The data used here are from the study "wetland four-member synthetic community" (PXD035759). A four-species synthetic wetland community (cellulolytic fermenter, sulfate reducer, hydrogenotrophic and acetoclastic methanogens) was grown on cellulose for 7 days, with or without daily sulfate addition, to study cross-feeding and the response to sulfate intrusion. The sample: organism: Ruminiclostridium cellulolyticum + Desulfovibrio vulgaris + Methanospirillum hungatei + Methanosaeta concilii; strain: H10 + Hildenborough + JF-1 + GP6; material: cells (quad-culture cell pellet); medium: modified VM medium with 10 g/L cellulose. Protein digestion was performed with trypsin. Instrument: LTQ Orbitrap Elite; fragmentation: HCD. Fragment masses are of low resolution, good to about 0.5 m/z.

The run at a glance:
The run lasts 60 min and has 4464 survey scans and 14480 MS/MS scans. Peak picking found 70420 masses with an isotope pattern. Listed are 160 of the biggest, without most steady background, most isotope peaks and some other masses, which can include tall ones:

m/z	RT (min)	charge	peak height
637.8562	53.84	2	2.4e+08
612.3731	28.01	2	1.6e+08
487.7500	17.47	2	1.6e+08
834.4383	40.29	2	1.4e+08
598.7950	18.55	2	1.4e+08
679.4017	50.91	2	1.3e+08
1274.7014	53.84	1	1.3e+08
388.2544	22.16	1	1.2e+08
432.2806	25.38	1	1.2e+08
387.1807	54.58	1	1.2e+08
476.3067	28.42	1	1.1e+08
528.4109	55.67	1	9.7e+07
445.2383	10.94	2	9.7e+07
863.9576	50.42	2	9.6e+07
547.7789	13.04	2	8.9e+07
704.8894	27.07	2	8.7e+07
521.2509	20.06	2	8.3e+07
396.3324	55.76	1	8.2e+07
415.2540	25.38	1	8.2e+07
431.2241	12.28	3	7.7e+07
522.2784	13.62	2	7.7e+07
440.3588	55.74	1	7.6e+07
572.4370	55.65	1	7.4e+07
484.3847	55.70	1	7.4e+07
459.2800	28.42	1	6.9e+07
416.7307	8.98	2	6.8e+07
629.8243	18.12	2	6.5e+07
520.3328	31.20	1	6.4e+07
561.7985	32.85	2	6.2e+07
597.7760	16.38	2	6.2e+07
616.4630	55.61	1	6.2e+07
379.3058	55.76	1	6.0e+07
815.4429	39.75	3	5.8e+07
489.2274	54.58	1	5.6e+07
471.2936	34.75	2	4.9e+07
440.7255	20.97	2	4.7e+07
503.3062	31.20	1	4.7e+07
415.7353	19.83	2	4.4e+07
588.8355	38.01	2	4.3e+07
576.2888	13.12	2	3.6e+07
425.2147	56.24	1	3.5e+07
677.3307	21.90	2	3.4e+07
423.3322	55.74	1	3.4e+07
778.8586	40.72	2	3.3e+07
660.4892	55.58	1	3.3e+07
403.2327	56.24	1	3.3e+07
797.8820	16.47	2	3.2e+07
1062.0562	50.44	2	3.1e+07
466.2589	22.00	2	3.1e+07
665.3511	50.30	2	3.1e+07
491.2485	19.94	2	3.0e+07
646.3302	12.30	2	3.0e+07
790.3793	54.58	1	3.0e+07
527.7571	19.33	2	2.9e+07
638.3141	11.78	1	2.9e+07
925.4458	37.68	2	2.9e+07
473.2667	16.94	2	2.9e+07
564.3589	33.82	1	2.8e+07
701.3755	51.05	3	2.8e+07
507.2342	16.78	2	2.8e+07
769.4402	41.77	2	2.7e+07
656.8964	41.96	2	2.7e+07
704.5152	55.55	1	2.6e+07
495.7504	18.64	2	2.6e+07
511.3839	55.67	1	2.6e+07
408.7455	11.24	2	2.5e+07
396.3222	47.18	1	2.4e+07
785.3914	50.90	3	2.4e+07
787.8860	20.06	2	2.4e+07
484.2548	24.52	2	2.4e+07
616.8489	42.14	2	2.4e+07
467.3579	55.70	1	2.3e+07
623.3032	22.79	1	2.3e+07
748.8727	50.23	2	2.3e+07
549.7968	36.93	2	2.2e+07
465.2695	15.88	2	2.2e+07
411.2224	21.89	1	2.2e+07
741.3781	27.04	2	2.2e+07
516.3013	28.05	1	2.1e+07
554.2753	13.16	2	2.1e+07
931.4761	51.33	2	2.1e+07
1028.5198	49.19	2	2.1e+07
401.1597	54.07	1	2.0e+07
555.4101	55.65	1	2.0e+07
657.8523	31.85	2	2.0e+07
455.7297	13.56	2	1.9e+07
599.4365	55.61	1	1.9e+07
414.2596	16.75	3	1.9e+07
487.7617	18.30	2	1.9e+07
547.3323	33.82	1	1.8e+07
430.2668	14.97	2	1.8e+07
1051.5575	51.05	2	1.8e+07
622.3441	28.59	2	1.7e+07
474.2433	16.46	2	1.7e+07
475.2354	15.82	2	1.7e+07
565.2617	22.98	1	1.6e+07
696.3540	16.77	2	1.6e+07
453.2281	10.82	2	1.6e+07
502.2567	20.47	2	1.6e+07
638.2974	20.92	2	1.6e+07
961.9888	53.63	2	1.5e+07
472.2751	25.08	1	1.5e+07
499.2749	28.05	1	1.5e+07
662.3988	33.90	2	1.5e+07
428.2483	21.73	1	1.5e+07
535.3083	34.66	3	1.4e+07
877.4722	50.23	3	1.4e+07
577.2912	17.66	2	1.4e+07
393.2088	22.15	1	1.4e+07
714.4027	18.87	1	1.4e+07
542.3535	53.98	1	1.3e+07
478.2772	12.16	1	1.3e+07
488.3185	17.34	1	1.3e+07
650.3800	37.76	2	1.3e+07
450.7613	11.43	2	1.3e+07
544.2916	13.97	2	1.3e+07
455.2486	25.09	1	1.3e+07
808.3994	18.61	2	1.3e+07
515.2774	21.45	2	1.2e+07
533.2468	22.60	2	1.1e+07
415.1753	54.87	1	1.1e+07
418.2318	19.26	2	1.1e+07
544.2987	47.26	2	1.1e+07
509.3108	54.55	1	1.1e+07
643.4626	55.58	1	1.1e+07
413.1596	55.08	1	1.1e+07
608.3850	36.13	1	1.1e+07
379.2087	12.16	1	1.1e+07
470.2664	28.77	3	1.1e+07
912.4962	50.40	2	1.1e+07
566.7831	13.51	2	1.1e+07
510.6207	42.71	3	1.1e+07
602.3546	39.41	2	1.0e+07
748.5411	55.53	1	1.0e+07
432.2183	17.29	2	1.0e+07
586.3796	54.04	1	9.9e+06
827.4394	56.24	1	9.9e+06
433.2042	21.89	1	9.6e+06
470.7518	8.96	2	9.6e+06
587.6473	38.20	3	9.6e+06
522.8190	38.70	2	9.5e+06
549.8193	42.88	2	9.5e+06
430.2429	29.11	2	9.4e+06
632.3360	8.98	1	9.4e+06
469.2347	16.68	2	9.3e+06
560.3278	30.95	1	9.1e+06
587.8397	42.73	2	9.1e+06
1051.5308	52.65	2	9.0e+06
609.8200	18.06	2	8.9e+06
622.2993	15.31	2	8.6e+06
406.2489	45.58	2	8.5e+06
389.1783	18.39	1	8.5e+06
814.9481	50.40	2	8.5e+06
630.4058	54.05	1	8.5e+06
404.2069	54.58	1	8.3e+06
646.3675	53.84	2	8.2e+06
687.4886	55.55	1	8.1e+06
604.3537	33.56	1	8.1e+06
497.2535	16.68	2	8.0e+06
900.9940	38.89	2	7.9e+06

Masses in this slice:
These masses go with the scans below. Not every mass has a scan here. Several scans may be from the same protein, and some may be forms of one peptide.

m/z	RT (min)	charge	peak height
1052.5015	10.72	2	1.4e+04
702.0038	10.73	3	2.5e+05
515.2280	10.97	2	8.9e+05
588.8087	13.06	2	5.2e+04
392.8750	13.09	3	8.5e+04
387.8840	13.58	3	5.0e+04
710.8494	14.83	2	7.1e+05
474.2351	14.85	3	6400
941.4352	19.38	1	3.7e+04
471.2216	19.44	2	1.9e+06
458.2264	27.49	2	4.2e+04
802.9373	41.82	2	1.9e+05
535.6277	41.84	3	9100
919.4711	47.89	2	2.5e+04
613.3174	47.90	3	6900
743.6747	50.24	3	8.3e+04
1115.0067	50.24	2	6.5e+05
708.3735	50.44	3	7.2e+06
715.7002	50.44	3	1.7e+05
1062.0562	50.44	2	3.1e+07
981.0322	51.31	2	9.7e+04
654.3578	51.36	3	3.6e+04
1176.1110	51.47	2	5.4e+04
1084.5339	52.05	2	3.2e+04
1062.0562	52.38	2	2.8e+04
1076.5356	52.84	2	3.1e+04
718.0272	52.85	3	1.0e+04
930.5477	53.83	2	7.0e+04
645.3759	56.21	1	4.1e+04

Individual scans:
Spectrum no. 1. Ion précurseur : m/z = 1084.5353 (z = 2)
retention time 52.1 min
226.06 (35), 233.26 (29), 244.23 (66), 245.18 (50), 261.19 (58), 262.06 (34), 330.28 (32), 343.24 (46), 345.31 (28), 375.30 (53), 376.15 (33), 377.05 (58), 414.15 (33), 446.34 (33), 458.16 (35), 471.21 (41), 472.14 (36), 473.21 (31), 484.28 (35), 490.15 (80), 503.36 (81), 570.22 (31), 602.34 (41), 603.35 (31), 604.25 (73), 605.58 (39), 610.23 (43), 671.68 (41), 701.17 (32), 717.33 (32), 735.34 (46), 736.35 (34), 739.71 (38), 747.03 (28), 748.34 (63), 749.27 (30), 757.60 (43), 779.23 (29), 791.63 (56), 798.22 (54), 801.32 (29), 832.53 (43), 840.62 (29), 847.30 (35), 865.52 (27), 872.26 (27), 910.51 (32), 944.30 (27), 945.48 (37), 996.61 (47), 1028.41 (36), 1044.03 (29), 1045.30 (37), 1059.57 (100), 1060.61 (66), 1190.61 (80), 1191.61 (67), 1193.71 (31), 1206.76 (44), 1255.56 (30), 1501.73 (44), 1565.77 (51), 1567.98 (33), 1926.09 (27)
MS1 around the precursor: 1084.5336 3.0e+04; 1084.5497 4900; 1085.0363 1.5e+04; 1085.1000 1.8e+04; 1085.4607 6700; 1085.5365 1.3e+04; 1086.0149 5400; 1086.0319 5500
Peaks accounted for: 345.31 is y3+ +VVK | 446.34 is y4+ +T | 503.36 is y5+ +G | 602.34 is y6+ +V | 717.33 is y7+ +D | 832.53 is y8+ +D | 945.48 is y9+ +L | 1059.57 is y10+ +N | 1190.61 is y11+ +M | 1565.77 is y14+ +DM(ox)L | 261.19 is b2+ +IF | 375.30 is b3+ +N | 490.15 is b4+ +D | 865.52 is b7+ +LDM(ox) | 847.30 is b7-H2O+ | 233.26 is a2+ | 1060.61 is y10+ M+1 | 1191.61 is y11+ M+1
Peptide matches:
1) IFNDLDM(ox)LMNLDDVGTVVK, probability 95%
Protein: Nucleotidyltransferase family protein (Ccel_2515, B8I678)

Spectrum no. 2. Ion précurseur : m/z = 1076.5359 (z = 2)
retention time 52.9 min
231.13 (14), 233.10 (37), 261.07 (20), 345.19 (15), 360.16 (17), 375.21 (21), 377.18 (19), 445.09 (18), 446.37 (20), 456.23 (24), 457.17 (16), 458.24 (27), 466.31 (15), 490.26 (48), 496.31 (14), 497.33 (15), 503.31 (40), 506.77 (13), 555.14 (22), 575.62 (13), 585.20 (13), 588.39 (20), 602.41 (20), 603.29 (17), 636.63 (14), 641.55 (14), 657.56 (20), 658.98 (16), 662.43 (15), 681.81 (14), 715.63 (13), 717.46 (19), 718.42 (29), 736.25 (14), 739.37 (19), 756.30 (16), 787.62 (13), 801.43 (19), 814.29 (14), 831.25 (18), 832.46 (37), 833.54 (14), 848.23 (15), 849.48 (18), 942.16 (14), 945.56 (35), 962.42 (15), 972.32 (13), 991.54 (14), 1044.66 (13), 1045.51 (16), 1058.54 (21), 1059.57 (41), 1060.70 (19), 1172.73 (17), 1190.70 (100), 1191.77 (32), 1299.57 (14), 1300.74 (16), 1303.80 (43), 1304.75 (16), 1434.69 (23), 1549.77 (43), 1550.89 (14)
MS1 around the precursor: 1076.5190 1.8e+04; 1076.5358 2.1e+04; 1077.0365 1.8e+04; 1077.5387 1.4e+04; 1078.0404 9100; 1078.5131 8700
Compared with scan 1, this peptide measures about 16.00 Da lighter. Recurring here: scan 1's y4+, y5+, y6+, y7+, y8+, y9+, y10+ and y11+. Shifted by that mass: that scan's b7+ to 849.48, y14+ to 1549.77.
Peaks accounted for: 345.19 is y3+ +VVK | 446.37 is y4+ +T | 503.31 is y5+ +G | 602.41 is y6+ +V | 717.46 is y7+ +D | 832.46 is y8+ +D | 945.56 is y9+ +L | 1059.57 is y10+ +N | 1190.70 is y11+ +M | 1303.80 is y12+ +L | 1434.69 is y13+ +M | 1549.77 is y14+ +D | 261.07 is b2+ +IF | 375.21 is b3+ +N | 490.26 is b4+ +D | 603.29 is b5+ +L | 718.42 is b6+ +D | 849.48 is b7+ +M | 962.42 is b8+ +L | 233.10 is a2+ | 833.54 is y8+ M+1 | 1060.70 is y10+ M+1 | 1191.77 is y11+ M+1 | 1304.75 is y12+ M+1 | 1550.89 is y14+ M+1
Peptide matches:
1) IFNDLDMLMNLDDVGTVVK, probability 99%
Protein: Nucleotidyltransferase family protein (Ccel_2515, B8I678)

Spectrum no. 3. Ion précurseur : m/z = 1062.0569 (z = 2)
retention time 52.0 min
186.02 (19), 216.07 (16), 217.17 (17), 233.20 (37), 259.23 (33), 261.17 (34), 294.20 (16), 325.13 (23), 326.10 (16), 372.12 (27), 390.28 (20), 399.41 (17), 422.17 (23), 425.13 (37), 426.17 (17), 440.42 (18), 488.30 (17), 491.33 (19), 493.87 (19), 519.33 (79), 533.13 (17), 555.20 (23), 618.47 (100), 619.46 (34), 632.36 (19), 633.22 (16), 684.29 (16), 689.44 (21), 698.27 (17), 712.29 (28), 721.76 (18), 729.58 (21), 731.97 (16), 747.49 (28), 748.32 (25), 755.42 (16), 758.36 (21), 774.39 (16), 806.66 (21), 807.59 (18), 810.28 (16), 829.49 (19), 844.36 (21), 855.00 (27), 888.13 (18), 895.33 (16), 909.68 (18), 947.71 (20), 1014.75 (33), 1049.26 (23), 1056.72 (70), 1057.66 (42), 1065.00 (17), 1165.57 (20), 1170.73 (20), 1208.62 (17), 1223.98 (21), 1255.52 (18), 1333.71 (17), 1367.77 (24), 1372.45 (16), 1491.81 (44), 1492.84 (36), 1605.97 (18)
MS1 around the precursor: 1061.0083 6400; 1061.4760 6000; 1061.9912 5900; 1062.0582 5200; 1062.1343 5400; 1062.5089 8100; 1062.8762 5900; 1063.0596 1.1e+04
Peaks accounted for: 294.20 is y2+ +FK | 422.17 is y3+ +Q | 618.47 is y5+ +PV | 747.49 is y6+ +E | 1056.72 is y9+ +PIV | 1170.73 is y10+ +N | 1333.71 is y11+ +Y | 1491.81 is y13+ +GT | 261.17 is b2+ +FI | 390.28 is b3+ +E | 519.33 is b4+ +E | 632.36 is b5+ +I | 689.44 is b6+ +G | 829.49 is y7-NH3+ | 233.20 is a2+ | 491.33 is a4+ | 619.46 is y5+ M+1 | 1057.66 is y9+ M+1 | 1492.84 is y13+ M+1
Peptide matches:
1) FIEEIGTYNPIVEPVQFK, probability 99%
Protein: Small ribosomal subunit protein bS16 (rpsP, B8I7T2)

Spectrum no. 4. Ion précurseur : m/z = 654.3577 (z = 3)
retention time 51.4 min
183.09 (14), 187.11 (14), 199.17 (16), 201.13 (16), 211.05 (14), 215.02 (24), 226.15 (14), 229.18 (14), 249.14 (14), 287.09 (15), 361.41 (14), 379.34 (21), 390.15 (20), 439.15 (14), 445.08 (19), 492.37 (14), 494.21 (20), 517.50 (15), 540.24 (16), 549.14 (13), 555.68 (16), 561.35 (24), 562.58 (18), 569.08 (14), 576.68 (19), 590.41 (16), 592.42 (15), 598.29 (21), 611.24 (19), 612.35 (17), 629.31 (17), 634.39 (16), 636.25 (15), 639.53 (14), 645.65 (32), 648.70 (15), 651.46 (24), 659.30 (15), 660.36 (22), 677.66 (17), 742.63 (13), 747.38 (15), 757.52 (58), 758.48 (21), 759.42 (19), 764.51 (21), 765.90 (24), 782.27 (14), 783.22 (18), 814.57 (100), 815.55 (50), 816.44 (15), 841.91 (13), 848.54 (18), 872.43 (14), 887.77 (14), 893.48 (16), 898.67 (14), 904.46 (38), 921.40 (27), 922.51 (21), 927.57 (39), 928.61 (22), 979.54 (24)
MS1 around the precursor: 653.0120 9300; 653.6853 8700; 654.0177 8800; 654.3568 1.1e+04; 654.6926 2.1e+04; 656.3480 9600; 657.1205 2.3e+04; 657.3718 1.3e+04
Peaks accounted for: 561.35 is y5+ | 660.36 is y6+ +V | 757.52 is y7+ +P | 379.34 is y7++ | 814.57 is y8+ +G | 927.57 is y9+ +I | 445.08 is b4+ | 629.31 is b6+ +LA | 921.40 is b8+ +YE | 651.46 is b12++ | 540.24 is b5-H2O+ | 611.24 is b6-H2O+ | 904.46 is b8-NH3+ | 758.48 is y7+ M+1 | 815.55 is y8+ M+1 | 922.51 is b8+ M+1 | 928.61 is y9+ M+1
Peptide matches:
1) NDNTLAYEIIGPVTVTLK, probability 99%
Protein: YbbR family protein (Ccel_1202, B8I0I4)

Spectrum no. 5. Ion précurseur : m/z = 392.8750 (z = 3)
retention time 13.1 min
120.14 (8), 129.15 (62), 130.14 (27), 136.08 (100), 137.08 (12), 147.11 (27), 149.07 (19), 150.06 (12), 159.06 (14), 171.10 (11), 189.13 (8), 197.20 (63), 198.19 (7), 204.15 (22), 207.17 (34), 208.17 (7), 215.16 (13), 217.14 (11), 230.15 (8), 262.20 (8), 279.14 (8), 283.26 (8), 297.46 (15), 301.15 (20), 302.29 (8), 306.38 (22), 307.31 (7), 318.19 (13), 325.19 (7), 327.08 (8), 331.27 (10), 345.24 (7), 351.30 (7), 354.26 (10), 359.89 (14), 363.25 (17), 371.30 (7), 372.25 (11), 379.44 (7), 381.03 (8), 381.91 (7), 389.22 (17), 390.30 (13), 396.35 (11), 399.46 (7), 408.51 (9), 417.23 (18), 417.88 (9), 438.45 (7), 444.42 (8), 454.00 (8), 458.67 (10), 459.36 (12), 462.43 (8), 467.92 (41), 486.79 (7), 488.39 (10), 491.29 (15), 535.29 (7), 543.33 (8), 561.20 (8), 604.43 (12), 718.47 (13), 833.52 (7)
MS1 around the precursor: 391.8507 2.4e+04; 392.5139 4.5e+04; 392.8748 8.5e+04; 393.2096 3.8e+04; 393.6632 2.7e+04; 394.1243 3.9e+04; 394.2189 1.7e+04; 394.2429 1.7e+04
Peaks accounted for: 147.11 is y1+ +K | 262.20 is y2+ +D | 363.25 is y3+ +T | 491.29 is y4+ +K | 604.43 is y5+ +L | 718.47 is y6+ +N | 359.89 is y6++ | 833.52 is y7+ +D | 417.23 is y7++ | 467.92 is y8++ +T | 459.36 is b4+ | 129.15 is y1-H2O+ | 345.24 is y3-H2O+ | 215.16 is a2+
Peptide matches:
1) EITDNLKTDK, probability 99%
Protein: YhgE/Pip C-terminal domain protein (Ccel_1960, B8I3G5)

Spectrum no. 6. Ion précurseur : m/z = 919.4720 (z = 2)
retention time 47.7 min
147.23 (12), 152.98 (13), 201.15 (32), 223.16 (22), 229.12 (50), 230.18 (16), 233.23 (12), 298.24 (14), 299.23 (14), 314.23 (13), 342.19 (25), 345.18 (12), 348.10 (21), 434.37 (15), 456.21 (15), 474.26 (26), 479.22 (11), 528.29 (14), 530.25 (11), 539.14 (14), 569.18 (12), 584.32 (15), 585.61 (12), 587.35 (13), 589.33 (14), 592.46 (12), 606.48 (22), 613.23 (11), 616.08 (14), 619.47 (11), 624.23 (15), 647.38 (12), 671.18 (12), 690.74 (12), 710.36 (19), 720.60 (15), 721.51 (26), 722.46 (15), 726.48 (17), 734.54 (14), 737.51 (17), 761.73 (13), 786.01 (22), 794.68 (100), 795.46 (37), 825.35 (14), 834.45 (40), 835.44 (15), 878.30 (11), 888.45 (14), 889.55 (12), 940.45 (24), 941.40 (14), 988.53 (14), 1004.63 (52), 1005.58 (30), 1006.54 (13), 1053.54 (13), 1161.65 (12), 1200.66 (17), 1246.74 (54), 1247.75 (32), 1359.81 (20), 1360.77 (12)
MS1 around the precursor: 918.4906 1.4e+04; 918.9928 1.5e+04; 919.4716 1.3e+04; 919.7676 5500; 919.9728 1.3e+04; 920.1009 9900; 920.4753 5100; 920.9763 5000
Peaks accounted for: 147.23 is y1+ +K | 434.37 is y4+ +SSI | 606.48 is y6+ +TA | 721.51 is y7+ +D | 474.26 is y9++ +IL | 1004.63 is y10+ +G | 1246.74 is y12+ +NQ | 624.23 is y12++ | 1359.81 is y13+ +I | 794.68 is y15++ +PM | 348.10 is b3+ +SYP | 479.22 is b4+ +M | 592.46 is b5+ +I | 589.33 is y6-NH3+ | 233.23 is b2-H2O+ | 223.16 is a2+ | 834.45 is y8+ or b7+ | 722.46 is y7+ M+1 | 1005.58 is y10+ M+1 | 1247.75 is y12+ M+1 | 1360.77 is y13+ M+1
Peptide matches:
1) SYPMINQGILDTASSIK, probability 99%
Protein: YhgE/Pip C-terminal domain protein (Ccel_1960, B8I3G5)

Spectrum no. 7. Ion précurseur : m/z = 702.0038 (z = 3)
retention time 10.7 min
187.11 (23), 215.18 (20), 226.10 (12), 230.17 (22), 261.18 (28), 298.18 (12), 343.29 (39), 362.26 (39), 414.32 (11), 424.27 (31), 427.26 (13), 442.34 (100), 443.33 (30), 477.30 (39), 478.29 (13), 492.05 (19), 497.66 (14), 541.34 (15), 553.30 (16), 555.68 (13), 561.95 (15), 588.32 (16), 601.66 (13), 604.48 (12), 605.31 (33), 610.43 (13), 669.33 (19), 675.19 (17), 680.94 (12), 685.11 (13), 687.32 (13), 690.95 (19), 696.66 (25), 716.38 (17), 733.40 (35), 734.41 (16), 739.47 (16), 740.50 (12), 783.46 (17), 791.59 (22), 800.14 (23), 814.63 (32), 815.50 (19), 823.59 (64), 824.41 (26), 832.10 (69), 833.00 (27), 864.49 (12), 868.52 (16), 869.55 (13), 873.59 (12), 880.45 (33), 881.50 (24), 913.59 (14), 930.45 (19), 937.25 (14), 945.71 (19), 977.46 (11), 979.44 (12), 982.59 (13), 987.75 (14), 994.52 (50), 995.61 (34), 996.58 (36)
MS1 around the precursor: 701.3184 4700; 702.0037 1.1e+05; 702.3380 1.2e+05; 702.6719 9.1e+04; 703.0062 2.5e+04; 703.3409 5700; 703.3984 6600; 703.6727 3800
Peaks accounted for: 261.18 is y2+ +NK | 362.26 is y3+ +T | 477.30 is y4+ +D | 605.31 is y5+ +Q | 733.40 is y6+ +Q | 880.45 is y7+ +M(ox) | 994.52 is y8+ +N | 561.95 is y9++ +Q | 783.46 is y13++ | 832.10 is y14++ +P | 945.71 is y16++ +KV | 215.18 is b2+ +IT | 343.29 is b3+ +K | 442.34 is b4+ +V | 610.43 is b6+ +PA | 739.47 is b7+ +E | 868.52 is b8+ +E | 982.59 is b9+ +N | 492.05 is b9++ | 814.63 is b14++ | 979.44 is b17++ +DTN | 588.32 is y5-NH3+ | 716.38 is y6-NH3+ | 977.46 is y8-NH3+ | 913.59 is b16-H2O++ | 187.11 is a2+ | 414.32 is a4+ | 443.33 is b4+ M+1 | 478.29 is y4+ M+1 | 734.41 is y6+ M+1 | 995.61 is y8+ M+1
Peptide matches:
1) ITKVPAEENQNM(ox)QQDTNK, probability 99%
Protein: YbbR family protein (Ccel_1202, B8I0I4)

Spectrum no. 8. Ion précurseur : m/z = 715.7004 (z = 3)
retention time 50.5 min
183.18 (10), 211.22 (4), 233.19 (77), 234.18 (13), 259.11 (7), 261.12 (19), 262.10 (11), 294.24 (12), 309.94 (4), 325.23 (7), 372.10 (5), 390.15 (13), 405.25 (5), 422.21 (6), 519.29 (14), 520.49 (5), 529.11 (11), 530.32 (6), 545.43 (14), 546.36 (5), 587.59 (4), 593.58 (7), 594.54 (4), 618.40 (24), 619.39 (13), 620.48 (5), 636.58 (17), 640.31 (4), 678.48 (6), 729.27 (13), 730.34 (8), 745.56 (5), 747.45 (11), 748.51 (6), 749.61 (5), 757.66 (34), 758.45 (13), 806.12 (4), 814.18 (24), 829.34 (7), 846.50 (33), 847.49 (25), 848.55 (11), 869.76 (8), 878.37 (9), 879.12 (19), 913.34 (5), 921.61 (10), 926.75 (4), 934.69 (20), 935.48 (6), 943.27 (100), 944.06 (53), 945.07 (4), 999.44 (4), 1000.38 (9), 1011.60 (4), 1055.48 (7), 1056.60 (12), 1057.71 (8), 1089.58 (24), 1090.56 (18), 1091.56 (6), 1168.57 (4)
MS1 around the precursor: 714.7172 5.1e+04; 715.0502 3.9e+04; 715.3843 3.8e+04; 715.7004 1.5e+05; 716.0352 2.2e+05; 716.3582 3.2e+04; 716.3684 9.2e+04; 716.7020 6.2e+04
Peaks accounted for: none
Peptide matches: no confident match

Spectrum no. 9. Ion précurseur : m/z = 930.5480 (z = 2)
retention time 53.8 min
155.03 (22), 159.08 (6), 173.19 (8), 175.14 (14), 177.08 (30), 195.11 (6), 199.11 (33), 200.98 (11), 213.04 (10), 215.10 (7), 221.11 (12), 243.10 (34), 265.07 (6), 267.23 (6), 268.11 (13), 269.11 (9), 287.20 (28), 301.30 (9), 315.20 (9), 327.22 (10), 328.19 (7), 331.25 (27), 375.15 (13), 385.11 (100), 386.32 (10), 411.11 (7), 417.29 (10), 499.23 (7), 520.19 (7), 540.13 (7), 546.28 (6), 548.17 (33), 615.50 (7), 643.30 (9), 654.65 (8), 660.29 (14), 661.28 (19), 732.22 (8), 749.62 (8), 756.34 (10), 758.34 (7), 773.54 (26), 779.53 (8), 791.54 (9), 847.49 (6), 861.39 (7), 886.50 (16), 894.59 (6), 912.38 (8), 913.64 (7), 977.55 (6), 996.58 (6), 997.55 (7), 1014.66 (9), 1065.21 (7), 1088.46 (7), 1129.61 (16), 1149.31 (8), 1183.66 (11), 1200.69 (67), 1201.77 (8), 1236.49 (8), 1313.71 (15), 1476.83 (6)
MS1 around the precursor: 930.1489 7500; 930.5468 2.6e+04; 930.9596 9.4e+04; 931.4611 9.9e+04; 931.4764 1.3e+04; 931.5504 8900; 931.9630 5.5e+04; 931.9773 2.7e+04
Peaks accounted for: none
Peptide matches: no reliable match

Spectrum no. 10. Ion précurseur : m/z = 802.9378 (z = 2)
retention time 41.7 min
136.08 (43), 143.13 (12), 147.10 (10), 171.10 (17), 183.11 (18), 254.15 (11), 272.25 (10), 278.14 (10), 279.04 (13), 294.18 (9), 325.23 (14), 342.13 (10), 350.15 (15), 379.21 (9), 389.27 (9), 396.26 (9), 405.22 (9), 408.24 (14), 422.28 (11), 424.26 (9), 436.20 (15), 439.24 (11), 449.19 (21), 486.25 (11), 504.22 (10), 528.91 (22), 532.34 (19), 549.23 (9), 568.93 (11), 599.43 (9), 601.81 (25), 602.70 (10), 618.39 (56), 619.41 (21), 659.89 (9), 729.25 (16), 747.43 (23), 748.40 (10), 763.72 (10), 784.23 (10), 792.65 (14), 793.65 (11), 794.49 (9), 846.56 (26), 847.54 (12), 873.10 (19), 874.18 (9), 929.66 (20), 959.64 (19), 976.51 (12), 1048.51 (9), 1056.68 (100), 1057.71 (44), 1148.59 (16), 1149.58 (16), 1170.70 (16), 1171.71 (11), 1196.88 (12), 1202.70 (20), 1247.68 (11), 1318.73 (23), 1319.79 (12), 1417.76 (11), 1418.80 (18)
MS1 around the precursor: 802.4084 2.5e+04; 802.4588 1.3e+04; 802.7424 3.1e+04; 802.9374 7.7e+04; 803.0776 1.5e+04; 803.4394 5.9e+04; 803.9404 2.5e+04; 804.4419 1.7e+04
Compared with scan 3, the neutral mass is about 518.24 Da lighter. The peaks in common include that scan's y2+, y3+, y5+, y6+, y9+ and y10+. Moved by the same mass: that scan's b6+ to 171.10 (b2+ here).
Peaks accounted for: 147.10 is y1+ +K | 294.18 is y2+ +F | 422.28 is y3+ +Q | 618.39 is y5+ +PV | 747.43 is y6+ +E | 846.56 is y7+ +V | 959.64 is y8+ +I | 1056.68 is y9+ +P | 528.91 is y9++ | 1170.70 is y10+ +N | 171.10 is b2+ +IG | 272.25 is b3+ +T | 549.23 is b5+ +YN | 405.22 is y3-NH3+ | 1417.76 is y12-NH3+ | 254.15 is b3-H2O+ | 532.34 is b5-NH3+ | 143.13 is a2+ | 136.08 is immonium Y | 619.41 is y5+ M+1 | 748.40 is y6+ M+1 | 847.54 is y7+ M+1 | 1057.71 is y9+ M+1 | 1171.71 is y10+ M+1
Peptide matches:
1) IGTYNPIVEPVQFK, probability 99%
Protein: Small ribosomal subunit protein bS16 (rpsP, B8I7T2)

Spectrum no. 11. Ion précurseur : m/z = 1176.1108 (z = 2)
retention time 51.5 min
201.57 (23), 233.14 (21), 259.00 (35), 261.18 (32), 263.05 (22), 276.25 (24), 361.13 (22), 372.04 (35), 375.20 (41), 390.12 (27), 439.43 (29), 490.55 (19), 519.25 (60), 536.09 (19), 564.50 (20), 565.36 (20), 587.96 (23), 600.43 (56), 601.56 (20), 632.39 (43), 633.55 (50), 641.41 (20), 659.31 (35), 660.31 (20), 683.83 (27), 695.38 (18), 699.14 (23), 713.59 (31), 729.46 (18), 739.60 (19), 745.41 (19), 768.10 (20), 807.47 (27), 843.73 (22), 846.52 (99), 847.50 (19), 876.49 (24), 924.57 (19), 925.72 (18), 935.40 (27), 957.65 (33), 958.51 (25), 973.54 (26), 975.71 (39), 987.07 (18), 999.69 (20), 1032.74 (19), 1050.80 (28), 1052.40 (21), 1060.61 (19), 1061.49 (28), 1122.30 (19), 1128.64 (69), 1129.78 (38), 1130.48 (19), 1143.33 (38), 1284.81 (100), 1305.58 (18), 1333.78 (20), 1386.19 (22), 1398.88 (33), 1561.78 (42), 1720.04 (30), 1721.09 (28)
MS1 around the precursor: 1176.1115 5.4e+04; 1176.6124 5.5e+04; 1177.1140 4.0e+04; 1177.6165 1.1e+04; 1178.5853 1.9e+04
Against scan 3, the neutral mass is about 228.11 Da heavier. Recurring here: that scan's b2+, b3+, b4+ and b5+. Moved by the same mass: scan 3's y5+ to 846.52 (y7+ here), y6+ to 975.71 (y8+ here), y9+ to 1284.81 (y11+ here), y10+ to 1398.88 (y12+ here), y11+ to 1561.78 (y13+ here).
Peaks accounted for: 375.20 is y3+ +KID | 846.52 is y7+ | 975.71 is y8+ +E | 1284.81 is y11+ +PIV | 1398.88 is y12+ +N | 1561.78 is y13+ +Y | 1720.04 is y15+ +GT | 261.18 is b2+ +FI | 390.12 is b3+ +E | 519.25 is b4+ +E | 632.39 is b5+ +I | 935.40 is b8-H2O+ | 233.14 is a2+ | 847.50 is y7+ M+1 | 1721.09 is y15+ M+1
Peptide matches:
1) FIEEIGTYNPIVEPVQFKID, probability 99%
Protein: Small ribosomal subunit protein bS16 (rpsP, B8I7T2)

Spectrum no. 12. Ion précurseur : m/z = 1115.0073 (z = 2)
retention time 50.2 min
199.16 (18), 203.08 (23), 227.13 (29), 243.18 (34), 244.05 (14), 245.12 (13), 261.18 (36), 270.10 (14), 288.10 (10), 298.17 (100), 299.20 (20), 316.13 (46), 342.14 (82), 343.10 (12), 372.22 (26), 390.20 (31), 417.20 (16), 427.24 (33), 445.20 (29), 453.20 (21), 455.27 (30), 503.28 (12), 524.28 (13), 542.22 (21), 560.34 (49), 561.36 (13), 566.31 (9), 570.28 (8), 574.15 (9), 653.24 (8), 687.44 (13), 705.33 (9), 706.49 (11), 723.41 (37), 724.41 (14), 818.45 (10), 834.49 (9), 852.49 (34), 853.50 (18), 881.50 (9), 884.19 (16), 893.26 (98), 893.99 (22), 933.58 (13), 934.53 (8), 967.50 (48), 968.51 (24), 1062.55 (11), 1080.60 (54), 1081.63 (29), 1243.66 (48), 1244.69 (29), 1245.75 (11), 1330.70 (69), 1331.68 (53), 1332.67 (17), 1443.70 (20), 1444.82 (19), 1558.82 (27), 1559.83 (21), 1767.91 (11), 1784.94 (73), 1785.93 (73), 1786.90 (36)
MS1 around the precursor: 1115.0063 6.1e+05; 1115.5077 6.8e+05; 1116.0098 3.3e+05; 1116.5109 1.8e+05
Peaks accounted for: 261.18 is y2+ +NK | 390.20 is y3+ +E | 503.28 is y4+ +I | 560.34 is y5+ +G | 723.41 is y6+ +Y | 852.49 is y7+ +E | 967.50 is y8+ +D | 1080.60 is y9+ +L | 1243.66 is y10+ +Y | 1330.70 is y11+ +S | 1443.70 is y12+ +L | 1558.82 is y13+ +D | 1784.94 is y15+ +PE | 893.26 is y15++ | 203.08 is b2+ +DS | 316.13 is b3+ +L | 445.20 is b4+ +E | 542.22 is b5+ +P | 243.18 is y2-H2O+ | 372.22 is y3-H2O+ | 705.33 is y6-H2O+ | 706.49 is y6-NH3+ | 834.49 is y7-H2O+ | 1062.55 is y9-H2O+ | 1767.91 is y15-NH3+ | 884.19 is y15-H2O++ | 298.17 is b3-H2O+ | 427.24 is b4-H2O+ | 524.28 is b5-H2O+ | 653.24 is b6-H2O+ | 881.50 is b8-H2O+ | 288.10 is a3+ | 417.20 is a4+ | 561.36 is y5+ M+1 | 724.41 is y6+ M+1 | 853.50 is y7+ M+1 | 1081.63 is y9+ M+1 | 1244.69 is y10+ M+1 | 1331.68 is y11+ M+1 | 1444.82 is y12+ M+1 | 1559.83 is y13+ M+1 | 1785.93 is y15+ M+1
Peptide matches:
1) DSLEPEDLSYLDEYGIENK, probability 99%
Protein: Nucleotidyltransferase family protein (Ccel_2515, B8I678)

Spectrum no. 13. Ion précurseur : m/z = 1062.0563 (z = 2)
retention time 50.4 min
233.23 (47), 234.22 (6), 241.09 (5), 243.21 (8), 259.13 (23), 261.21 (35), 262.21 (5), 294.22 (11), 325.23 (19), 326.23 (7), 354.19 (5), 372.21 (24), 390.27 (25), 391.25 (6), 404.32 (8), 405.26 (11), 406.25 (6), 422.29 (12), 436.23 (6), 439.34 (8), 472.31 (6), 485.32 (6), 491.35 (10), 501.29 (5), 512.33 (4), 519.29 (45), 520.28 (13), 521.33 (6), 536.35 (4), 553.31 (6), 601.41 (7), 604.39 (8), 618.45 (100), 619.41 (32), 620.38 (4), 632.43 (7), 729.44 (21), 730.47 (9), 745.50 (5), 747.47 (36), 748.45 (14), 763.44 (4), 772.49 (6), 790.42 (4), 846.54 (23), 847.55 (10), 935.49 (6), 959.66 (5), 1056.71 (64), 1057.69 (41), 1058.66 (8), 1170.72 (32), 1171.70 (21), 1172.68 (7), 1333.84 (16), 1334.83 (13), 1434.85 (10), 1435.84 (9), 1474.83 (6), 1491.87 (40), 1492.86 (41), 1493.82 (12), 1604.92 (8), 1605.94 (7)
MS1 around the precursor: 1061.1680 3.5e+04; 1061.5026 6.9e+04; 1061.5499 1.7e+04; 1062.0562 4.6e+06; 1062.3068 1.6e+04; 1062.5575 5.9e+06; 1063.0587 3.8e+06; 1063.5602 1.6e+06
The same precursor as scan 3, but 2 min earlier. Shared peaks include that scan's y2+, y3+, y5+, y6+, y9+, y10+, y11+ and y13+.
Peaks accounted for: 294.22 is y2+ +FK | 422.29 is y3+ +Q | 521.33 is y4+ +V | 618.45 is y5+ +P | 747.47 is y6+ +E | 846.54 is y7+ +V | 959.66 is y8+ +I | 1056.71 is y9+ +P | 1170.72 is y10+ +N | 1333.84 is y11+ +Y | 1434.85 is y12+ +T | 1491.87 is y13+ +G | 1604.92 is y14+ +I | 261.21 is b2+ +FI | 390.27 is b3+ +E | 519.29 is b4+ +E | 632.43 is b5+ +I | 790.42 is b7+ +GT | 404.32 is y3-H2O+ | 405.26 is y3-NH3+ | 601.41 is y5-NH3+ | 729.44 is y6-H2O+ | 1474.83 is y13-NH3+ | 243.21 is b2-H2O+ | 372.21 is b3-H2O+ | 501.29 is b4-H2O+ | 772.49 is b7-H2O+ | 935.49 is b8-H2O+ | 233.23 is a2+ | 491.35 is a4+ | 604.39 is a5+ | 391.25 is b3+ M+1 | 520.28 is b4+ M+1 | 619.41 is y5+ M+1 | 748.45 is y6+ M+1 | 847.55 is y7+ M+1 | 1057.69 is y9+ M+1 | 1171.70 is y10+ M+1 | 1334.83 is y11+ M+1 | 1435.84 is y12+ M+1 | 1492.86 is y13+ M+1 | 1605.94 is y14+ M+1
Peptide matches:
1) FIEEIGTYNPIVEPVQFK, probability 99%
Protein: Small ribosomal subunit protein bS16 (rpsP, B8I7T2)

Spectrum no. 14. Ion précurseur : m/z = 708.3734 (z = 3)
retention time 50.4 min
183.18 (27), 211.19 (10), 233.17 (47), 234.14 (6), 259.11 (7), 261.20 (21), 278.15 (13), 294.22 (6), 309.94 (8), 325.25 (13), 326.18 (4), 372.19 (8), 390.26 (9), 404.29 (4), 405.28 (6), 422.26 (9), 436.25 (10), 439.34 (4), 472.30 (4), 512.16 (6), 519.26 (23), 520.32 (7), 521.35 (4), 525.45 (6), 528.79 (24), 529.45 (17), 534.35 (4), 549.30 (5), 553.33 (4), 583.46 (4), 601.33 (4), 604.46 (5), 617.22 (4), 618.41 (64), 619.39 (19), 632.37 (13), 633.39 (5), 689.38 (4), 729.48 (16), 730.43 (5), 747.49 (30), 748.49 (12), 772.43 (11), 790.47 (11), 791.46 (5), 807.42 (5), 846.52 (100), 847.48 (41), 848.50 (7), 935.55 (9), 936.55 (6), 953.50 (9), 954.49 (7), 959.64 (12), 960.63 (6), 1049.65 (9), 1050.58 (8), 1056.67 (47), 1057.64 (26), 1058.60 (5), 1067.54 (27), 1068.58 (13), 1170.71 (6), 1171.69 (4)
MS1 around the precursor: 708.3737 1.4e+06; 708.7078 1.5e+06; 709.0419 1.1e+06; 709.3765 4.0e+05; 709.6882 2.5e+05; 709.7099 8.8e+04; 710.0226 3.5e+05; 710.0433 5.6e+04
Same neutral mass as scan 13, at another charge and at about the same time. Shared peaks include that scan's y2+, y3+, y5+, y6+, y7+, y8+, y9+ and y10+.
Peaks accounted for: 294.22 is y2+ +FK | 422.26 is y3+ +Q | 618.41 is y5+ +PV | 309.94 is y5++ | 747.49 is y6+ +E | 846.52 is y7+ +V | 959.64 is y8+ +I | 1056.67 is y9+ +P | 528.79 is y9++ | 1170.71 is y10+ +N | 261.20 is b2+ +FI | 390.26 is b3+ +E | 519.26 is b4+ +E | 632.37 is b5+ +I | 689.38 is b6+ +G | 790.47 is b7+ +T | 953.50 is b8+ +Y | 1067.54 is b9+ +N | 534.35 is b9++ | 404.29 is y3-H2O+ | 405.28 is y3-NH3+ | 601.33 is y5-NH3+ | 729.48 is y6-H2O+ | 372.19 is b3-H2O+ | 772.43 is b7-H2O+ | 935.55 is b8-H2O+ | 525.45 is b9-H2O++ | 233.17 is a2+ | 520.32 is b4+ M+1 | 619.39 is y5+ M+1 | 633.39 is b5+ M+1 | 748.49 is y6+ M+1 | 791.46 is b7+ M+1 | 847.48 is y7+ M+1 | 936.55 is b8-H2O+ M+1 | 954.49 is b8+ M+1 | 960.63 is y8+ M+1 | 1057.64 is y9+ M+1 | 1068.58 is b9+ M+1 | 1171.69 is y10+ M+1
Peptide matches:
1) FIEEIGTYNPIVEPVQFK, probability 99%
Protein: Small ribosomal subunit protein bS16 (rpsP, B8I7T2)

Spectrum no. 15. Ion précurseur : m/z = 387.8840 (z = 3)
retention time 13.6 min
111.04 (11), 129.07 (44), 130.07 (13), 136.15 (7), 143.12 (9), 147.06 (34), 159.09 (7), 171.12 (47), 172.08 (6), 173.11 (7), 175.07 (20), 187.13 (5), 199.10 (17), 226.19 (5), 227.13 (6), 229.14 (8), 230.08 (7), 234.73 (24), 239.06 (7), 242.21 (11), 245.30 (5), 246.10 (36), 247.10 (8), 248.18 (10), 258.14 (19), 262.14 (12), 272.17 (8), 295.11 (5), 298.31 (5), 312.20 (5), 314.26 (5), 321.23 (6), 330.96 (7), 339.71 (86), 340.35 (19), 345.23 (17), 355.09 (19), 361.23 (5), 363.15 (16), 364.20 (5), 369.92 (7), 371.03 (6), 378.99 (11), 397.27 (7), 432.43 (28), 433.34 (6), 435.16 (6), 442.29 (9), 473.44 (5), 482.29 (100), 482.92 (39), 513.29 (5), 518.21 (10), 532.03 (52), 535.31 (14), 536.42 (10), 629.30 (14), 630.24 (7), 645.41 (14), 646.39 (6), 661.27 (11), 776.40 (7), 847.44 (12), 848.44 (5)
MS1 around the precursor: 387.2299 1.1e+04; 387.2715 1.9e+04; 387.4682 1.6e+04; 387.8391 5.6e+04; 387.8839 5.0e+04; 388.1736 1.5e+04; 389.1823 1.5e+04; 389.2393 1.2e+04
Peaks accounted for: 175.07 is y1+ +R | 272.17 is y2+ +P | 435.16 is y3+ +Y | 339.71 is y5++ +SR | 397.27 is y6++ +D | 482.29 is y8++ +VA | 532.03 is y9++ +V | 199.10 is b2+ +VV | 298.31 is b3+ +V | 847.44 is y7-NH3+ | 171.12 is a2+ | 355.09 is y9+++ or b7-H2O++ | 136.15 is immonium Y | 848.44 is y7-NH3+ M+1
Peptide matches:
1) VVVADSRYPR, probability 99%
Protein: Small ribosomal subunit protein bS16 (rpsP, B8I7T2)

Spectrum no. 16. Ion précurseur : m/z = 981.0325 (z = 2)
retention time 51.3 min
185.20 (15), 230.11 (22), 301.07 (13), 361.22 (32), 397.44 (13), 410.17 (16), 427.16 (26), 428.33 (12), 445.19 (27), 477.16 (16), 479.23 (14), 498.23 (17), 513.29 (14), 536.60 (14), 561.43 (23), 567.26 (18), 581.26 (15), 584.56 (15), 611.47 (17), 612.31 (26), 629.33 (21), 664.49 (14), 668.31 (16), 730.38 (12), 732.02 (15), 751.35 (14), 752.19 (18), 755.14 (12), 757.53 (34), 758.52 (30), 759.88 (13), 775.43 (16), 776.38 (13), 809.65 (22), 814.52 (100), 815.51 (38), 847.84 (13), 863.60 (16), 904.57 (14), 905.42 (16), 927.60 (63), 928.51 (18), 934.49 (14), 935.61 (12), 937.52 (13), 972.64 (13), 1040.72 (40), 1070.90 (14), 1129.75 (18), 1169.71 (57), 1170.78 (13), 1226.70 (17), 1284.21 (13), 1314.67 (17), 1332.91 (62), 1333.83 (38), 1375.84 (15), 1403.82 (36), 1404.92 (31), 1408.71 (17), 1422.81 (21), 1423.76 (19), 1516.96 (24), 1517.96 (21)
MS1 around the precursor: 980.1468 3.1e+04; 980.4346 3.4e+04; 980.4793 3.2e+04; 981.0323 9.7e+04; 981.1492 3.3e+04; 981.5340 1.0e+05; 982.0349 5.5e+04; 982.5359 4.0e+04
Same neutral mass as scan 4, in a different charge state and at about the same time. Recurring here: scan 4's b4+, b6+, y5+, y7+, y8+ and y9+.
Peaks accounted for: 361.22 is y3+ +TLK | 561.43 is y5+ +TV | 757.53 is y7+ +PV | 814.52 is y8+ +G | 927.60 is y9+ +I | 1040.72 is y10+ +I | 1169.71 is y11+ +E | 1332.91 is y12+ +Y | 1403.82 is y13+ +A | 1516.96 is y14+ +L | 809.65 is y15++ +T | 230.11 is b2+ +ND | 445.19 is b4+ +NT | 629.33 is b6+ +LA | 427.16 is b4-H2O+ | 612.31 is b6-NH3+ | 775.43 is b7-NH3+ | 815.51 is y8+ M+1 | 928.51 is y9+ M+1 | 1170.78 is y11+ M+1 | 1333.83 is y12+ M+1 | 1404.92 is y13+ M+1 | 1517.96 is y14+ M+1
Peptide matches:
1) NDNTLAYEIIGPVTVTLK, probability 99%
Protein: YbbR family protein (Ccel_1202, B8I0I4)

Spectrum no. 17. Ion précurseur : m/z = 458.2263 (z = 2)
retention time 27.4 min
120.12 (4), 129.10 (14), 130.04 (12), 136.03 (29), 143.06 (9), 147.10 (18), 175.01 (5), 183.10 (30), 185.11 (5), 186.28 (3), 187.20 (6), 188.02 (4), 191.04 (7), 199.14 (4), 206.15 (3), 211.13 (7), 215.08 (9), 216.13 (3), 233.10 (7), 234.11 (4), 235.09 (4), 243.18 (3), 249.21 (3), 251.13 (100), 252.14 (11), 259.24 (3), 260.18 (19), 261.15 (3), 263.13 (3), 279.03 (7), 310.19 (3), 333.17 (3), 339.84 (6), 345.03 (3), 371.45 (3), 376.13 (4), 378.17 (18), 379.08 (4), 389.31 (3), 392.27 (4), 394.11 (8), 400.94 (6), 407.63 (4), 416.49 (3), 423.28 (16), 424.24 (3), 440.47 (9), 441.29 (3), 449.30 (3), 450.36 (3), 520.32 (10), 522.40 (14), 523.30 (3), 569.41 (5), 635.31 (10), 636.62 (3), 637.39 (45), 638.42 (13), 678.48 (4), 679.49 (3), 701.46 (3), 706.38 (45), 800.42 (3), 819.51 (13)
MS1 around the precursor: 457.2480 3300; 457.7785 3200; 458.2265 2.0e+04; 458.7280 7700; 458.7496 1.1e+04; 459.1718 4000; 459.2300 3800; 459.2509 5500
Peaks accounted for: 147.10 is y1+ +K | 260.18 is y2+ +L | 423.28 is y3+ +Y | 522.40 is y4+ +V | 637.39 is y5+ +D | 800.42 is y6+ +Y | 279.03 is b2+ +DY | 394.11 is b3+ +D | 129.10 is y1-H2O+ | 243.18 is y2-NH3+ | 376.13 is b3-H2O+ | 251.13 is a2+ | 136.03 is immonium Y | 424.24 is y3+ M+1 | 523.30 is y4+ M+1 | 638.42 is y5+ M+1
Peptide matches:
1) DYDVYLK, probability 99%
Protein: Metal dependent phosphohydrolase (Ccel_0575, B8I732)

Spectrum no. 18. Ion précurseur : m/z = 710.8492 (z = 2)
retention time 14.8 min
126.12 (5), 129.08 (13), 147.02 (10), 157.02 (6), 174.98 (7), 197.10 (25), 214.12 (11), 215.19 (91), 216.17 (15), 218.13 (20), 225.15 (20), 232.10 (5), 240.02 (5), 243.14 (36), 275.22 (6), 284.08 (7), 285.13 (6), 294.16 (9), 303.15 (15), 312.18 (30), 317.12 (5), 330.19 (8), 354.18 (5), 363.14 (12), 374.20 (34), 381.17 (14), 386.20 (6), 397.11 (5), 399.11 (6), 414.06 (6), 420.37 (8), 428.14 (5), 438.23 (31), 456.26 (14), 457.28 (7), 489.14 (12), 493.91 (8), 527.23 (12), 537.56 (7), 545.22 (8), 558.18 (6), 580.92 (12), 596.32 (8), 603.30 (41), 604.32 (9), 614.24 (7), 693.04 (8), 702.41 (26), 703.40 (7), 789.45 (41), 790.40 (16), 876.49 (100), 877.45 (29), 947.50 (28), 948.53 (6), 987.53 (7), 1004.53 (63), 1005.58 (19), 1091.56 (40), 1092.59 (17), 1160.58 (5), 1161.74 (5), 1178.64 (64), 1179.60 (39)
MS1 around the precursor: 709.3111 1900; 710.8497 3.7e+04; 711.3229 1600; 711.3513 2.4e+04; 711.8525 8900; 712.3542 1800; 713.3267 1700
Peaks accounted for: 147.02 is y1+ +K | 218.13 is y2+ +A | 317.12 is y3+ +V | 374.20 is y4+ +G | 603.30 is y6+ +ND | 702.41 is y7+ +V | 789.45 is y8+ +S | 876.49 is y9+ +S | 947.50 is y10+ +A | 1004.53 is y11+ +G | 1091.56 is y12+ +S | 1178.64 is y13+ +S | 243.14 is b2+ +EL | 330.19 is b3+ +S | 545.22 is b6+ +SGA | 129.08 is y1-H2O+ | 386.20 is y8-H2O++ | 987.53 is y11-NH3+ | 493.91 is y11-H2O++ | 1160.58 is y13-H2O+ | 580.92 is y13-H2O++ | 225.15 is b2-H2O+ | 312.18 is b3-H2O+ | 399.11 is b4-H2O+ | 456.26 is b5-H2O+ | 527.23 is b6-H2O+ | 614.24 is b7-H2O+ | 215.19 is a2+ | 604.32 is y6+ M+1 | 703.40 is y7+ M+1 | 790.40 is y8+ M+1 | 877.45 is y9+ M+1 | 948.53 is y10+ M+1 | 1005.58 is y11+ M+1 | 1092.59 is y12+ M+1 | 1179.60 is y13+ M+1
Peptide matches:
1) ELSSGASSVNDGVAK, probability 99%
Protein: YhgE/Pip C-terminal domain protein (Ccel_1960, B8I3G5)

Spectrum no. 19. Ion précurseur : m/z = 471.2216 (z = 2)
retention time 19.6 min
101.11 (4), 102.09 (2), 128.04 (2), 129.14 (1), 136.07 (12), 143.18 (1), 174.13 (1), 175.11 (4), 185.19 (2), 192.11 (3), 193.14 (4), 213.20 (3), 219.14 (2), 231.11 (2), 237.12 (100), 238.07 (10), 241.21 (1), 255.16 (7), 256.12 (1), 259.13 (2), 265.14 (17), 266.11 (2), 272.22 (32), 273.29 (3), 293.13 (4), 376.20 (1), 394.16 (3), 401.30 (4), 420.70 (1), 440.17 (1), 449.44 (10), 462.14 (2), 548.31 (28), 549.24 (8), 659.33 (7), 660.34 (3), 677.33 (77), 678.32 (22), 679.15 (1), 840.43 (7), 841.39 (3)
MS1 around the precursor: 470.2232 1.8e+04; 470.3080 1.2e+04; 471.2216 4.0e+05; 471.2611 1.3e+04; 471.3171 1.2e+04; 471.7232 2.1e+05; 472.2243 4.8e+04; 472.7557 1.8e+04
Peaks accounted for: 175.11 is y1+ +R | 272.22 is y2+ +P | 401.30 is y3+ +E | 548.31 is y4+ +F | 677.33 is y5+ +E | 840.43 is y6+ +Y | 265.14 is b2+ +TY | 394.16 is b3+ +E | 255.16 is y2-NH3+ | 659.33 is y5-H2O+ | 376.20 is b3-H2O+ | 237.12 is a2+ | 136.07 is immonium Y | 549.24 is y4+ M+1 | 678.32 is y5+ M+1 | 841.39 is y6+ M+1
Peptide matches:
1) TYEFEPR, probability 99%
Protein: YbbR family protein (Ccel_1202, B8I0I4)

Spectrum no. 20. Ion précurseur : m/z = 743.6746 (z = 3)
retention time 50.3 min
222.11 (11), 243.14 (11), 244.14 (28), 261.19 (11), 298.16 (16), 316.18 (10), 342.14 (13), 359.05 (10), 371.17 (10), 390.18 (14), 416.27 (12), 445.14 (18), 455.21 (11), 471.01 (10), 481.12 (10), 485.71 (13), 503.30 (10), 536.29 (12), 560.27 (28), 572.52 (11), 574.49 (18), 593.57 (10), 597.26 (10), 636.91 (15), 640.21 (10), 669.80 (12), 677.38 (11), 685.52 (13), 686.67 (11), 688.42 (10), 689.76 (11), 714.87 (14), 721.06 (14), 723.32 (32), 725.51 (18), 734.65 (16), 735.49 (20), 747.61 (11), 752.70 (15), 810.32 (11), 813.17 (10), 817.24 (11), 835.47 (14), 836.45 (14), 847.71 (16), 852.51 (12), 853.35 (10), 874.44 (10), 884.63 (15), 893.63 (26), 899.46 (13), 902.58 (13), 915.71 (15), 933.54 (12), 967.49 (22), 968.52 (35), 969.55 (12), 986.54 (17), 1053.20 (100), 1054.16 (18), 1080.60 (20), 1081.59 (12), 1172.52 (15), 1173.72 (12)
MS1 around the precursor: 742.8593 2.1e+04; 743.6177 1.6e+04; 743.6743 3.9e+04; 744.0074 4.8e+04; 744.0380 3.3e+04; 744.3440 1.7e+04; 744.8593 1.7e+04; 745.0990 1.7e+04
Same neutral mass as scan 12, at another charge and at about the same time. The peaks in common include that scan's y2+, y3+, y4+, y5+, y6+, y7+, y8+ and y9+.
Peaks accounted for: 261.19 is y2+ +NK | 390.18 is y3+ +E | 503.30 is y4+ +I | 560.27 is y5+ +G | 723.32 is y6+ +Y | 852.51 is y7+ +E | 967.49 is y8+ +D | 1080.60 is y9+ +L | 316.18 is b3+ +DSL | 445.14 is b4+ +E | 899.46 is b8+ | 689.76 is b12++ | 243.14 is y2-H2O+ | 244.14 is y2-NH3+ | 298.16 is b3-H2O+ | 835.47 is b14++ or y14-H2O++ | 1081.59 is y9+ M+1
Peptide matches:
1) DSLEPEDLSYLDEYGIENK, probability 99%
Protein: Nucleotidyltransferase family protein (Ccel_2515, B8I678)

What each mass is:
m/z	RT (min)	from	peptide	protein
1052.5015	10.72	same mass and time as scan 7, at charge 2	ITKVPAEENQNM(ox)QQDTNK	YbbR family protein (B8I0I4)
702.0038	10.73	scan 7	ITKVPAEENQNM(ox)QQDTNK	YbbR family protein (B8I0I4)
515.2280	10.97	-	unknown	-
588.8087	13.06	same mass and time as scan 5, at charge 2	EITDNLKTDK	YhgE/Pip C-terminal domain protein (B8I3G5)
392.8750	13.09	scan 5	EITDNLKTDK	YhgE/Pip C-terminal domain protein (B8I3G5)
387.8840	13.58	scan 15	VVVADSRYPR	rpsP
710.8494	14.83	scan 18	ELSSGASSVNDGVAK	YhgE/Pip C-terminal domain protein (B8I3G5)
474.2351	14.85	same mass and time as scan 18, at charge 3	ELSSGASSVNDGVAK	YhgE/Pip C-terminal domain protein (B8I3G5)
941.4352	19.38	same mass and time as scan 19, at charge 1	TYEFEPR	YbbR family protein (B8I0I4)
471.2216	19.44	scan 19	TYEFEPR	YbbR family protein (B8I0I4)
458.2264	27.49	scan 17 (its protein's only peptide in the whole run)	DYDVYLK	Metal dependent phosphohydrolase (B8I732) (rests on one peptide)
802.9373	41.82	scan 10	IGTYNPIVEPVQFK	rpsP
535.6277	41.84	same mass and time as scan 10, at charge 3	IGTYNPIVEPVQFK	rpsP
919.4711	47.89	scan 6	SYPMINQGILDTASSIK	YhgE/Pip C-terminal domain protein (B8I3G5)
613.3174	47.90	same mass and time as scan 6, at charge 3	SYPMINQGILDTASSIK	YhgE/Pip C-terminal domain protein (B8I3G5)
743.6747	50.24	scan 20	DSLEPEDLSYLDEYGIENK	Nucleotidyltransferase family protein (B8I678)
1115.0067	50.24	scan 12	DSLEPEDLSYLDEYGIENK	Nucleotidyltransferase family protein (B8I678)
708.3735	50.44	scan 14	FIEEIGTYNPIVEPVQFK	rpsP
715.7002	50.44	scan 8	unknown	-
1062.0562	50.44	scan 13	FIEEIGTYNPIVEPVQFK	rpsP
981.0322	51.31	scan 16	NDNTLAYEIIGPVTVTLK	YbbR family protein (B8I0I4)
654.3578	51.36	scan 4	NDNTLAYEIIGPVTVTLK	YbbR family protein (B8I0I4)
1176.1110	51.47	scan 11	FIEEIGTYNPIVEPVQFKID	rpsP
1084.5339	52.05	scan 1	IFNDLDM(ox)LMNLDDVGTVVK	Nucleotidyltransferase family protein (B8I678)
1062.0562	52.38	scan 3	FIEEIGTYNPIVEPVQFK	rpsP
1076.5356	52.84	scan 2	IFNDLDMLMNLDDVGTVVK	Nucleotidyltransferase family protein (B8I678)
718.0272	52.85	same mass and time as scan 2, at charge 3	IFNDLDMLMNLDDVGTVVK	Nucleotidyltransferase family protein (B8I678)
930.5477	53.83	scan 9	unknown	-
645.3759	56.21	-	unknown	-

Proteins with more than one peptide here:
- Scans 1, 2, 12 and 20: 2 peptides of Nucleotidyltransferase family protein (Ccel_2515, B8I678). These scans cover residues 127-145 and 324-342 of its 385 residues.
- Scans 3, 10, 11, 13, 14 and 15: 4 peptides of Small ribosomal subunit protein bS16 (rpsP, B8I7T2). These scans cover residues 20-29 and 33-52 of its 81 residues.
- Scans 4, 7, 16 and 19: 3 peptides of YbbR family protein (Ccel_1202, B8I0I4). These scans cover residues 313-319, 328-345 and 397-414 of its 414 residues.
- Scans 5, 6 and 18: 3 peptides of YhgE/Pip C-terminal domain protein (Ccel_1960, B8I3G5). These scans cover residues 64-73, 410-426 and 434-448 of its 737 residues.